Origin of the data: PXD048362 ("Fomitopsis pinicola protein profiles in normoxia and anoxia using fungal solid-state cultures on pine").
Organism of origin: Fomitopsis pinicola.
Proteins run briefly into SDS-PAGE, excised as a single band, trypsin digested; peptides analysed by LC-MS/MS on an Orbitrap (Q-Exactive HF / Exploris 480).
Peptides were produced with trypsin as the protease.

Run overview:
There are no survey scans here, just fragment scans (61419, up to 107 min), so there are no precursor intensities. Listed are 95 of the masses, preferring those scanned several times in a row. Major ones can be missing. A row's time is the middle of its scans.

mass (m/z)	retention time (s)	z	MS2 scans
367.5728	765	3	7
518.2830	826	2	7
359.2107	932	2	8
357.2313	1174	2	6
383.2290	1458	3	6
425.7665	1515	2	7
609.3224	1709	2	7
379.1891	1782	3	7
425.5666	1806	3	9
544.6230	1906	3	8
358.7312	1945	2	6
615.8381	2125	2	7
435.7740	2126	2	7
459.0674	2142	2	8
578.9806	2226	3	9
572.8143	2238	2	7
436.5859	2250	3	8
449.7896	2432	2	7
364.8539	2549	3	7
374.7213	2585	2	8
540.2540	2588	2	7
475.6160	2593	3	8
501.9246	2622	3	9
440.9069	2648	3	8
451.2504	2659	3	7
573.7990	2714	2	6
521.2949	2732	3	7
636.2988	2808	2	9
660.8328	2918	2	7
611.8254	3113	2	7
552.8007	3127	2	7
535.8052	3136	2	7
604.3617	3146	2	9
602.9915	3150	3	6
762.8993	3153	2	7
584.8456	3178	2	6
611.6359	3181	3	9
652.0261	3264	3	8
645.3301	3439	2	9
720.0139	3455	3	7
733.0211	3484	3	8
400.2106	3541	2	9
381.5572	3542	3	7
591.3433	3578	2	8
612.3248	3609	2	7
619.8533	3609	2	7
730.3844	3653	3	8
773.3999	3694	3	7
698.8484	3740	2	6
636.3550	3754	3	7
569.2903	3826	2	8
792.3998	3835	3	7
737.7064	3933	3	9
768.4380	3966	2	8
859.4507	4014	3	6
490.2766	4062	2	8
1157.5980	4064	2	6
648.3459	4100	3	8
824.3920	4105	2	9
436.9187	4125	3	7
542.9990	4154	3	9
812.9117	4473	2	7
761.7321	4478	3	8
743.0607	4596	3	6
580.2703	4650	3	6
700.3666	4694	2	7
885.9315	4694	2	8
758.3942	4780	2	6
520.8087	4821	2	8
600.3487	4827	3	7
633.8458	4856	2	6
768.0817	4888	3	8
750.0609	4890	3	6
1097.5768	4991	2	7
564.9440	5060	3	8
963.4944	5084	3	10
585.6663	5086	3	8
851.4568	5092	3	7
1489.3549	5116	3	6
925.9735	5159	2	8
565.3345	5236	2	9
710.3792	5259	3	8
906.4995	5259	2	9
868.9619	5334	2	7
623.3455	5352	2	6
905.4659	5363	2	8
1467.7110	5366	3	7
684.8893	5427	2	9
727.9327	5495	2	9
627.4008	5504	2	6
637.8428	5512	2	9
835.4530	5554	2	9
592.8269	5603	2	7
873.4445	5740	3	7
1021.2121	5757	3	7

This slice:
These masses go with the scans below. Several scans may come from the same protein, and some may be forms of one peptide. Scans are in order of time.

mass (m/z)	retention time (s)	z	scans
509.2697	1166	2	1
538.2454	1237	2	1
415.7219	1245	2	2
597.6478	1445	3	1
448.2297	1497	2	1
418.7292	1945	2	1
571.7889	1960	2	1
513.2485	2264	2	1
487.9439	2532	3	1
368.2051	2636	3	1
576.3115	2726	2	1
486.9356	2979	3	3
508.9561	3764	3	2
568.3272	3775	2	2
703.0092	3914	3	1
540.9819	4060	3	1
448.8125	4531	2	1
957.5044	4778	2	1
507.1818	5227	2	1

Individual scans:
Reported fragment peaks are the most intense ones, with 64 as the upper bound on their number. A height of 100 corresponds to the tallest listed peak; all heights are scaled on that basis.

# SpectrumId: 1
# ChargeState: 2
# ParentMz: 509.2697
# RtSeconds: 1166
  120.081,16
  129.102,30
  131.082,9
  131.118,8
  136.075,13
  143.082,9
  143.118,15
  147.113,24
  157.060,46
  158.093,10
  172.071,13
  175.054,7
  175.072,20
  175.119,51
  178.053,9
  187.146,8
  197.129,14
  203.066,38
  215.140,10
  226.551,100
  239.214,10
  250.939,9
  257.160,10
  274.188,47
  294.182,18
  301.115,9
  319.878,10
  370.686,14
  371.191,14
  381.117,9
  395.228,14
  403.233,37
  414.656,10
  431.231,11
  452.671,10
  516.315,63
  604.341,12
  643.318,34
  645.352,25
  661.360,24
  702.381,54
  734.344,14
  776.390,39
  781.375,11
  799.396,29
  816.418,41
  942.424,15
Fragment assignments:
| m/z | ion |
|---|---|
| 175.119 | y1 |
| 274.188 | y2 |
| 776.390 | y8 |
| 661.360 | y7 |
| 604.341 | y6 |
| 257.160 | y2-NH3 |
| 158.093 | y1-NH3 |
| 143.082 | b2 |
Matches:
1. AAVDGGVSSVR | very strong, 99%
From: Ras-GAP domain-containing protein (FOMPIDRAFT_149416, S8FR93, Fomitopsis schrenkii)
Probably mixed in: SDNGEIEVR/2 at m/z 509.74, with b2 203.066, y3 403.233, y4 516.315, y6 702.381, y7 816.418

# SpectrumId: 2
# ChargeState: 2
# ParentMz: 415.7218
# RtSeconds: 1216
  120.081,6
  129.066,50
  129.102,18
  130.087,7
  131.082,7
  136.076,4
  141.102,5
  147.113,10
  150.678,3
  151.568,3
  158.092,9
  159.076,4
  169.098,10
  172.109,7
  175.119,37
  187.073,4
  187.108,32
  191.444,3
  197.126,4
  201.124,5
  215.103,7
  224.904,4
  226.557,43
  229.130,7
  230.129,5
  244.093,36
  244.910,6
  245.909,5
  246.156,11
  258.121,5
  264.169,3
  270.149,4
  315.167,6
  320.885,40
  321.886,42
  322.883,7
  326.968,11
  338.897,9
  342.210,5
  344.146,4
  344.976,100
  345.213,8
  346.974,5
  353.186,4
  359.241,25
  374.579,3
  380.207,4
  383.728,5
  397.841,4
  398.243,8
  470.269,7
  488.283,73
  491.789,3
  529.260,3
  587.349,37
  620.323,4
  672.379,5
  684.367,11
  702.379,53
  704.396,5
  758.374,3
Fragment assignments:
| m/z | ion |
|---|---|
| 488.283 | y4 |
| 702.379 | y6 |
| 129.066 | b2 |
| 175.119 | y1 |
| 587.349 | y5 |
| 244.093 | b3 |
| 187.108 | internal DV-CO |
| 359.241 | y3 |
| 246.156 | y2 |
| 684.367 | y6-H2O |
| 158.092 | y1-NH3 |
| 470.269 | y4-H2O |
| 215.103 | internal DV |
| 229.130 | y2-NH3 |
| 342.210 | y3-NH3 |
| 344.146 | internal DVE |
| 187.073 | internal AD |
| 159.076 | internal AD-CO |
Matches:
1. GADVEIAR | very strong, 99%
From: ATPase V1/A1 complex subunit E (FOMPIDRAFT_132605, S8FIK9, Fomitopsis schrenkii)

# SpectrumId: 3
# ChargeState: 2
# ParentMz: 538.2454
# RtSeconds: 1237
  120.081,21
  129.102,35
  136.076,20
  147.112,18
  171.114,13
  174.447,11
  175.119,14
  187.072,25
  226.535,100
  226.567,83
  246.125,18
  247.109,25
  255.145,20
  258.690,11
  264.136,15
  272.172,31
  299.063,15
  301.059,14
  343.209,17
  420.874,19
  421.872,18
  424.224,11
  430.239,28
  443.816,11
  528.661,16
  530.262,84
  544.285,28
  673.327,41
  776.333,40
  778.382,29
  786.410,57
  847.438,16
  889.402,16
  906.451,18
Fragment assignments:
| m/z | ion |
|---|---|
| 776.333 | y7 |
| 272.172 | y2 |
| 430.239 | y4 |
| 187.072 | b2 |
| 255.145 | y2-NH3 |
| 175.119 | y1 |
Matches:
1. DALGC(+57.02)EASPR | strong, 90%
From: Ras-GAP domain-containing protein (FOMPIDRAFT_149416, S8FR93, Fomitopsis schrenkii)

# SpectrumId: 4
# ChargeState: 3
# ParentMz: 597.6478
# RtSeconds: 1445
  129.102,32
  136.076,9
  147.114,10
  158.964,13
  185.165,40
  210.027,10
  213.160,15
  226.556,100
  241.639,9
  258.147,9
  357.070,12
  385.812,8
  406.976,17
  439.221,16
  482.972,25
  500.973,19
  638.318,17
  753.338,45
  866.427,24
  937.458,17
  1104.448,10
Fragment assignments:
| m/z | ion |
|---|---|
| 753.338 | y6 |
| 185.165 | a2 |
| 129.102 | y1-H2O |
| 866.427 | y7 |
| 638.318 | y5 |
| 937.458 | y8 |
| 439.221 | y3 |
| 213.160 | b2 |
| 147.114 | y1 |
| 258.147 | y2-H2O |
| 136.076 | imm Y |
Matches:
1. LVKQEQQAIDAQYEK | very strong, 99%
From: ATPase V1/A1 complex subunit E (FOMPIDRAFT_132605, S8FIK9, Fomitopsis schrenkii)

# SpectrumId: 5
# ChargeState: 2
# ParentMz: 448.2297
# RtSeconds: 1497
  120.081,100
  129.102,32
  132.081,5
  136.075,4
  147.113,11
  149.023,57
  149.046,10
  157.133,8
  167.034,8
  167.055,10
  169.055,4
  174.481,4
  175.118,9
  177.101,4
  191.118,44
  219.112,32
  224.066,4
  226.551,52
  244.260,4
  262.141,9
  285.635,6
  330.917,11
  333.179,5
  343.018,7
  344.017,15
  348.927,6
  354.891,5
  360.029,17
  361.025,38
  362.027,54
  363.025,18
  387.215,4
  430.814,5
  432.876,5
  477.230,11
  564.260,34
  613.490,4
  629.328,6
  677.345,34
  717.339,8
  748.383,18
Fragment assignments:
| m/z | ion |
|---|---|
| 120.081 | imm F |
| 191.118 | a2 |
| 677.345 | y7 |
| 564.260 | y6 |
| 219.112 | b2 |
| 129.102 | y1-H2O |
| 748.383 | y8 |
| 477.230 | y5 |
| 147.113 | y1 |
| 262.141 | y2 |
| 333.179 | y3 |
Matches:
1. FALSGSADK | very strong, 99%
From: Uncharacterized protein (FOMPIDRAFT_1036622, S8FHK0, Fomitopsis schrenkii)

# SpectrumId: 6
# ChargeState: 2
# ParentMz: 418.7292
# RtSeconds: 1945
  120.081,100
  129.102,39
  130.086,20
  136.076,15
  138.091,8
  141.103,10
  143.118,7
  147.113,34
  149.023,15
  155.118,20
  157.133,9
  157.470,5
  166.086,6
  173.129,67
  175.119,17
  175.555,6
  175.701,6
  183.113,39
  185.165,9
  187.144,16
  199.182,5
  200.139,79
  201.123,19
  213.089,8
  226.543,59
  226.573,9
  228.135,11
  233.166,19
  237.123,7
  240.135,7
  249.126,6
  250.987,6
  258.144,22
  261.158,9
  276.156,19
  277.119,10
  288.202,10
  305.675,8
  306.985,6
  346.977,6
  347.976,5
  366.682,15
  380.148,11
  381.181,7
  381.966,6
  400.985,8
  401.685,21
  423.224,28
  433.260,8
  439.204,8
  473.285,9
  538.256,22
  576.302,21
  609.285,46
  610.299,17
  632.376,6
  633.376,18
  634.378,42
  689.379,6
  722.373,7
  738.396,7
Fragment assignments:
| m/z | ion |
|---|---|
| 120.081 | imm F |
| 129.102 | y1-H2O |
| 147.113 | y1 |
| 576.302 | b5 |
| 130.086 | y1-NH3 |
| 233.166 | a2 |
| 261.158 | b2 |
| 689.379 | y6 |
Matches:
1. FLSDLNK | very weak, 30%
2. FLTQAEK | very weak, 15%
3. something else | weak, 55%
More than one peptide fits the precursor and some of the fragments.
From: Ras-GAP domain-containing protein (FOMPIDRAFT_149416, S8FR93, Fomitopsis schrenkii), if the peptide is right

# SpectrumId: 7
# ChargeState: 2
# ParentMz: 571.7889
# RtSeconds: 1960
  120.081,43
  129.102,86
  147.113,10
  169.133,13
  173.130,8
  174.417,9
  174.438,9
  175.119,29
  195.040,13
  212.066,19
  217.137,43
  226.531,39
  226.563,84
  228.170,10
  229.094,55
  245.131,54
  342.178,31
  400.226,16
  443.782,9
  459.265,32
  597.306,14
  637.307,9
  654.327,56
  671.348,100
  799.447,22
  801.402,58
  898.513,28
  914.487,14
Fragment assignments:
| m/z | ion |
|---|---|
| 801.402 | y7 |
| 654.327 | y6 |
| 229.094 | b2 |
| 120.081 | imm F |
| 342.178 | b3 |
| 175.119 | y1 |
| 212.066 | b2-NH3 |
| 914.487 | y8 |
| 597.306 | y5 |
| 637.307 | y6-NH3 |
Matches:
1. NNLFGPNPNR | very strong, 99%
From: ATPase V1/A1 complex subunit E (FOMPIDRAFT_132605, S8FIK9, Fomitopsis schrenkii)

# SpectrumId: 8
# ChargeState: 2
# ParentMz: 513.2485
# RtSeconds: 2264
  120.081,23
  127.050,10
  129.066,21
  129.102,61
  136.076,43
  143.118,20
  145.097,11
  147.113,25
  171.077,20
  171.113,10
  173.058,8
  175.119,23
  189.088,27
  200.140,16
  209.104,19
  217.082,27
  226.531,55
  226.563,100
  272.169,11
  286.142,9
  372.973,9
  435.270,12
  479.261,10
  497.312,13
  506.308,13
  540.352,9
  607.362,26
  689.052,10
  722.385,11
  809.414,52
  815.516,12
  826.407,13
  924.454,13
Fragment assignments:
| m/z | ion |
|---|---|
| 809.414 | y7 |
| 189.088 | a2 |
| 217.082 | b2 |
| 607.362 | y5 |
| 175.119 | y1 |
| 120.081 | imm F |
| 506.308 | y4 |
| 924.454 | y8 |
| 435.270 | y3 |
| 722.385 | y6 |
Matches:
1. TDSDTALFR | very strong, 99%
From: Ras-GAP domain-containing protein (FOMPIDRAFT_149416, S8FR93, Fomitopsis schrenkii)

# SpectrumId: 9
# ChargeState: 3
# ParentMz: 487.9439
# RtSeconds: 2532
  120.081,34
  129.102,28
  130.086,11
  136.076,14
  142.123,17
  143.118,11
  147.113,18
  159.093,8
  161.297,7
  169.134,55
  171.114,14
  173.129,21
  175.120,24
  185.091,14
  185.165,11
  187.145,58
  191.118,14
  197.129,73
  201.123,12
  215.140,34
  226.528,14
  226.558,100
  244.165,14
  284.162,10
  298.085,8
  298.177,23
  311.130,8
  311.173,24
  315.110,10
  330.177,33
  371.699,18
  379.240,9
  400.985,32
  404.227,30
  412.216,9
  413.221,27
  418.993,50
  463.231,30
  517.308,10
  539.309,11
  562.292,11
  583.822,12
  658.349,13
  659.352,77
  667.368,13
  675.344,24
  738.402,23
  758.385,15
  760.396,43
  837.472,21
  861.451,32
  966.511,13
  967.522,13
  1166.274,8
Fragment assignments:
| m/z | ion |
|---|---|
| 197.129 | b2 |
| 169.134 | a2 |
| 175.120 | y1 |
| 738.402 | y6 |
| 837.472 | y7 |
| 967.522 | y8 iso1 |
| 966.511 | y8 |
| 667.368 | y5 |
| 583.822 | y10^2 |
| 539.309 | y4 |
Matches:
1. VPVSLEVAQNHLR | very strong, 99%
From: Ras-GAP domain-containing protein (FOMPIDRAFT_149416, S8FR93, Fomitopsis schrenkii)

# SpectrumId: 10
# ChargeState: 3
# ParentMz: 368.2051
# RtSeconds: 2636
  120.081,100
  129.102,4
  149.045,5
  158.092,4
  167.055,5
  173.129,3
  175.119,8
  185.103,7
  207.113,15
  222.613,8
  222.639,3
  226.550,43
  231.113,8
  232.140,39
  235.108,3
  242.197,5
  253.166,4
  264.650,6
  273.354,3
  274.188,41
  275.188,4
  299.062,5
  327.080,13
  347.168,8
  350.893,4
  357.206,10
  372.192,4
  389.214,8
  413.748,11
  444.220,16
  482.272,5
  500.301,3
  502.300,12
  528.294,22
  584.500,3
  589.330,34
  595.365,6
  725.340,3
Fragment assignments:
| m/z | ion |
|---|---|
| 120.081 | imm F |
| 232.140 | y2 |
| 528.294 | b4-H2O |
| 444.220 | y4 |
| 413.748 | y7^2 |
| 357.206 | y6^2 |
| 222.613 | y4^2 |
| 347.168 | y3 |
| 175.119 | y1 |
| 264.650 | b4-H2O^2 |
| 482.272 | internal RIPD |
| 372.192 | b3-H2O |
| 158.092 | y1-NH3 |
Matches:
1. EFIRIPDGR | very strong, 99%
From: glutamate--tRNA ligase (DAEQUDRAFT_778628, A0A165RZP8, Daedalea quercina)

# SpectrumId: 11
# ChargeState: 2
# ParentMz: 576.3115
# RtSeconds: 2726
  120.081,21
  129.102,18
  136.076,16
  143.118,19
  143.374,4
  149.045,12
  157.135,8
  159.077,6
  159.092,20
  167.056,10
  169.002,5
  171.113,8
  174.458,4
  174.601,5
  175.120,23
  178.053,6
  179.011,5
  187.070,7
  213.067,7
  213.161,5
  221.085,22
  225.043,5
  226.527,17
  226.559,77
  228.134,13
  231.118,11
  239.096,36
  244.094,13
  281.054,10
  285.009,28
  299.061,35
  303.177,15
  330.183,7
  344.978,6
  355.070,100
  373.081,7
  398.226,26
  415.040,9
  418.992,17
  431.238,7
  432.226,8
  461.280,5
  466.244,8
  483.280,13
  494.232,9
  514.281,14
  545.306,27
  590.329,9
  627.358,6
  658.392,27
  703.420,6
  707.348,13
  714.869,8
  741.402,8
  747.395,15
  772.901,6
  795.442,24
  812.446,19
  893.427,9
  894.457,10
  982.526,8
Fragment assignments:
| m/z | ion |
|---|---|
| 658.392 | y5 |
| 545.306 | y4 |
| 175.120 | y1 |
| 303.177 | y2 |
| 494.232 | b5 |
| 466.244 | a5 |
| 432.226 | y3 |
Matches:
1. THAPSLIEQR | weak, 60%
2. something else | weak, 40%
From: Uncharacterized protein (FOMPIDRAFT_94638, S8F156, Fomitopsis schrenkii), if the peptide is right

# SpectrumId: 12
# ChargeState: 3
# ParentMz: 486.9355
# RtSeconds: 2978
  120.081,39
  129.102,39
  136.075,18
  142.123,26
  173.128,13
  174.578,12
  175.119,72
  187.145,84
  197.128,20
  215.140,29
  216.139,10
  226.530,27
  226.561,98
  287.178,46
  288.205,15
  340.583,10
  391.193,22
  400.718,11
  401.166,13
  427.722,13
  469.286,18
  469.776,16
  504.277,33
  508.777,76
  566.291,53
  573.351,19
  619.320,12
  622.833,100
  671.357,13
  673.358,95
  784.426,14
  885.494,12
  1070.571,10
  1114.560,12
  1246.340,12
Fragment assignments:
| m/z | ion |
|---|---|
| 622.833 | y10^2 |
| 673.358 | y11^2 |
| 187.145 | a2 |
| 508.777 | y8^2 |
| 175.119 | y1 |
| 566.291 | y9^2 |
| 287.178 | y4^2 |
| 215.140 | b2 |
| 197.128 | b2-H2O |
| 573.351 | y4 |
| 288.205 | y2 |
| 784.426 | y6-NH3 |
| 671.357 | y5-NH3 |
| 1114.560 | y9-NH3 |
| 885.494 | y7-NH3 |
Matches:
1. ITLDNTLDERLR | very strong, 99%
From: ATPase V1/A1 complex subunit E (FOMPIDRAFT_132605, S8FIK9, Fomitopsis schrenkii)

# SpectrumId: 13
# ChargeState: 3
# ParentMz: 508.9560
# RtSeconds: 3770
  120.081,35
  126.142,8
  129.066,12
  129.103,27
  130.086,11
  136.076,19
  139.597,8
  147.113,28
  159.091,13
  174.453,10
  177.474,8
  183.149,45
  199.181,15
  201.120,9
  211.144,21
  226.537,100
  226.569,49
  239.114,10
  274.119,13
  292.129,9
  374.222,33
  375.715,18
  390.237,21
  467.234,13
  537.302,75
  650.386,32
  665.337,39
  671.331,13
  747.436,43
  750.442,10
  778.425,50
Fragment assignments:
| m/z | ion |
|---|---|
| 537.302 | y5 |
| 778.425 | b8 |
| 183.149 | internal LP-CO |
| 747.436 | y7 |
| 665.337 | b7 |
| 120.081 | imm F |
| 374.222 | y7^2 |
| 650.386 | y6 |
| 147.113 | y1 |
| 129.103 | y1-H2O |
| 211.144 | internal LP |
| 390.237 | y4 |
| 274.119 | internal FGS-H2O |
| 129.066 | b2 |
| 130.086 | y1-NH3 |
| 239.114 | b3-H2O |
| 292.129 | internal FGS |
Matches:
1. AGQTHLGLPIFGSVK | very strong, 99%
From: Succinate--CoA ligase [ADP-forming] subunit alpha, mitochondrial (FOMPIDRAFT_1028344, S8EL05, Fomitopsis schrenkii)

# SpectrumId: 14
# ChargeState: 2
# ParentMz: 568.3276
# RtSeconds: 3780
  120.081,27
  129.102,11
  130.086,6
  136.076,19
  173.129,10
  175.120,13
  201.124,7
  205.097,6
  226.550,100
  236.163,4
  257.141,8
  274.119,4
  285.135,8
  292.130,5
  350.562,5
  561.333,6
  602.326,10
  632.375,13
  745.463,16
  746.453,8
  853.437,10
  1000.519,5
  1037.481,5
Fragment assignments:
| m/z | ion |
|---|---|
| 120.081 | imm F |
| 745.463 | y7 |
| 632.375 | y6 |
| 175.120 | y1 |
| 205.097 | b2 |
| 561.333 | y5 |
| 292.130 | b3 |
| 274.119 | b3-H2O |
Matches:
1. FGSVLATALTR | very strong, 99%
From: Ras-GAP domain-containing protein (FOMPIDRAFT_149416, S8FR93, Fomitopsis schrenkii)

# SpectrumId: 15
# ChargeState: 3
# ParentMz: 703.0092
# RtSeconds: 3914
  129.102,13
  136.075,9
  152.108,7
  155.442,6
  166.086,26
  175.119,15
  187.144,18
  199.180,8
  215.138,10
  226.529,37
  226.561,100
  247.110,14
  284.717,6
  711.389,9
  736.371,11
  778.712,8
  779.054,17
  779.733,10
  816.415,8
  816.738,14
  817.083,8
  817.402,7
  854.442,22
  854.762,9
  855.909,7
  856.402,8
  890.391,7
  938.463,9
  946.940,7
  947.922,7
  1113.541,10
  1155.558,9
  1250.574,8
Fragment assignments:
| m/z | ion |
|---|---|
| 187.144 | a2 |
| 175.119 | y1 |
| 1113.541 | y9 |
| 215.138 | b2 |
| 136.075 | imm Y |
| 1250.574 | y10 |
| 946.940 | y16^2 |
| 890.391 | y15^2 |
Matches:
1. LTLADSQQHSEYLDLMSR | strong, 90%
From: Ras-GAP domain-containing protein (FOMPIDRAFT_149416, S8FR93, Fomitopsis schrenkii)

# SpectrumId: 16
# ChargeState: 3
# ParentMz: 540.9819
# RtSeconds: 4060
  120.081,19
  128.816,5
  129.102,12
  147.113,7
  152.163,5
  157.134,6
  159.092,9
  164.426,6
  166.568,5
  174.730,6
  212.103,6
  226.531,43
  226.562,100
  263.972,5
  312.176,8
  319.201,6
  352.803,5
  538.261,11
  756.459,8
Fragment assignments:
| m/z | ion |
|---|---|
| 129.102 | y1-H2O |
| 538.261 | b5 |
| 756.459 | y7 |
| 147.113 | y1 |
| 319.201 | y3 |
Matches:
1. LDTAHILTPNLLATK | strong, 90%
From: Ras-GAP domain-containing protein (FOMPIDRAFT_149416, S8FR93, Fomitopsis schrenkii)

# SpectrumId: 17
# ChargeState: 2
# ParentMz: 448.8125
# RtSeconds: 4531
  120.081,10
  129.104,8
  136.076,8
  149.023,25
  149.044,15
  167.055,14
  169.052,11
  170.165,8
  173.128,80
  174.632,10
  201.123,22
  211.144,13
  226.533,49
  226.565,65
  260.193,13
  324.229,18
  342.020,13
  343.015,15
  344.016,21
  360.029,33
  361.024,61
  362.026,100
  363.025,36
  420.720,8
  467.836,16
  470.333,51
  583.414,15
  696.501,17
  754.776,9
Fragment assignments:
| m/z | ion |
|---|---|
| 173.128 | a2 |
| 470.333 | y4 |
| 201.123 | b2 |
| 324.229 | internal IIP |
| 696.501 | y6 |
| 583.414 | y5 |
| 129.104 | y1-H2O |
Matches:
1. SLIIPLIK | very strong, 99%
From: Ras-GAP domain-containing protein (FOMPIDRAFT_149416, S8FR93, Fomitopsis schrenkii)

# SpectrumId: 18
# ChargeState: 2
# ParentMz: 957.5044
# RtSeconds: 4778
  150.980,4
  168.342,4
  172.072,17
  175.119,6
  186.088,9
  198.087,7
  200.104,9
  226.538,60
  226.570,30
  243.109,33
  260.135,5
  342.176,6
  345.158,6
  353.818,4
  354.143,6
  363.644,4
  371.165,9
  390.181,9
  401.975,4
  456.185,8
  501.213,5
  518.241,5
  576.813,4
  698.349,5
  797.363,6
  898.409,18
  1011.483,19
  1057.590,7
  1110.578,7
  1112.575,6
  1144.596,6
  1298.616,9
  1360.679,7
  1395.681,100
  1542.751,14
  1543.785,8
Fragment assignments:
| m/z | ion |
|---|---|
| 243.109 | b3 |
| 186.088 | b2 |
| 1360.679 | y13 |
| 1057.590 | y10 |
| 342.176 | b4 |
| 1144.596 | y11 |
Matches:
1. NAGVIVTDSPAQIGAEMLK | strong, 90%
From: Succinate--CoA ligase [ADP-forming] subunit alpha, mitochondrial (FOMPIDRAFT_1028344, S8EL05, Fomitopsis schrenkii)
Probably mixed in: GNAQFPGMVITYAQMER/2 at m/z 956.96, with b2 172.072, y1 175.119, b4 371.165, y6 797.363, y7 898.409, y11 1298.616, y12 1395.681, y13 1542.751

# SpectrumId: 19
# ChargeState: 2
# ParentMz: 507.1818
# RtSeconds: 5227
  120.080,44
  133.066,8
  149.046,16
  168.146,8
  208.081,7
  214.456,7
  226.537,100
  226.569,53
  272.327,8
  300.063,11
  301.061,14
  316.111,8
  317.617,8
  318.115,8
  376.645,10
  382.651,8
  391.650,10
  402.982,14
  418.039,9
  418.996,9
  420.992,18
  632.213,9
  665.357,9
Fragment assignments: -
Matches: none found

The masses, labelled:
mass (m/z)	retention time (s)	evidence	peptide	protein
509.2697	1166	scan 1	AAVDGGVSSVR	Ras-GAP domain-containing protein (S8FR93)
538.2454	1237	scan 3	DALGC(+57.02)EASPR	Ras-GAP domain-containing protein (S8FR93)
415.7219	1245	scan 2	GADVEIAR	ATPase V1/A1 complex subunit E (S8FIK9)
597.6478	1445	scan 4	LVKQEQQAIDAQYEK	ATPase V1/A1 complex subunit E (S8FIK9)
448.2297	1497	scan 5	FALSGSADK	Uncharacterized protein (S8FHK0)
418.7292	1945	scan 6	FLSDLNK (only a guess)	Ras-GAP domain-containing protein (S8FR93), if the peptide is right
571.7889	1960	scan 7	NNLFGPNPNR	ATPase V1/A1 complex subunit E (S8FIK9)
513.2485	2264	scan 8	TDSDTALFR	Ras-GAP domain-containing protein (S8FR93)
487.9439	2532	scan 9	VPVSLEVAQNHLR	Ras-GAP domain-containing protein (S8FR93)
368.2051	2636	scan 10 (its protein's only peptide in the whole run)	EFIRIPDGR	glutamate--tRNA ligase (A0A165RZP8) (rests on one peptide)
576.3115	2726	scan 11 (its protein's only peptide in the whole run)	THAPSLIEQR (uncertain)	Uncharacterized protein (S8F156), if the peptide is right (rests on one peptide)
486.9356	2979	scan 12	ITLDNTLDERLR	ATPase V1/A1 complex subunit E (S8FIK9)
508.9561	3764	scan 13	AGQTHLGLPIFGSVK	Succinate--CoA ligase [ADP-forming] subunit alpha, mitochondrial (S8EL05)
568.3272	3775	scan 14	FGSVLATALTR	Ras-GAP domain-containing protein (S8FR93)
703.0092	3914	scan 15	LTLADSQQHSEYLDLMSR	Ras-GAP domain-containing protein (S8FR93)
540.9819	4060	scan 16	LDTAHILTPNLLATK	Ras-GAP domain-containing protein (S8FR93)
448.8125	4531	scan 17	SLIIPLIK	Ras-GAP domain-containing protein (S8FR93)
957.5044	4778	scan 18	NAGVIVTDSPAQIGAEMLK	Succinate--CoA ligase [ADP-forming] subunit alpha, mitochondrial (S8EL05)
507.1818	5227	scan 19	unknown	-

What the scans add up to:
- Scans 1, 3, 8, 9, 14, 15, 16 and 17: 8 peptides of Ras-GAP domain-containing protein (FOMPIDRAFT_149416, S8FR93, Fomitopsis schrenkii). These scans cover residues 638-648, 1027-1036, 1371-1379, 1402-1409, 1653-1670, 1766-1780, 1847-1859 and 2119-2129 of its 2732 residues. Scan 6 may belong here too.
- Scans 2, 4, 7 and 12: 4 peptides of ATPase V1/A1 complex subunit E (FOMPIDRAFT_132605, S8FIK9, Fomitopsis schrenkii). These scans cover residues 48-62, 141-148, 191-202 and 214-223 of its 227 residues.
- Scans 13 and 18: 2 peptides of Succinate--CoA ligase [ADP-forming] subunit alpha, mitochondrial (FOMPIDRAFT_1028344, S8EL05, Fomitopsis schrenkii). These scans cover residues 75-89 and 305-323 of its 331 residues.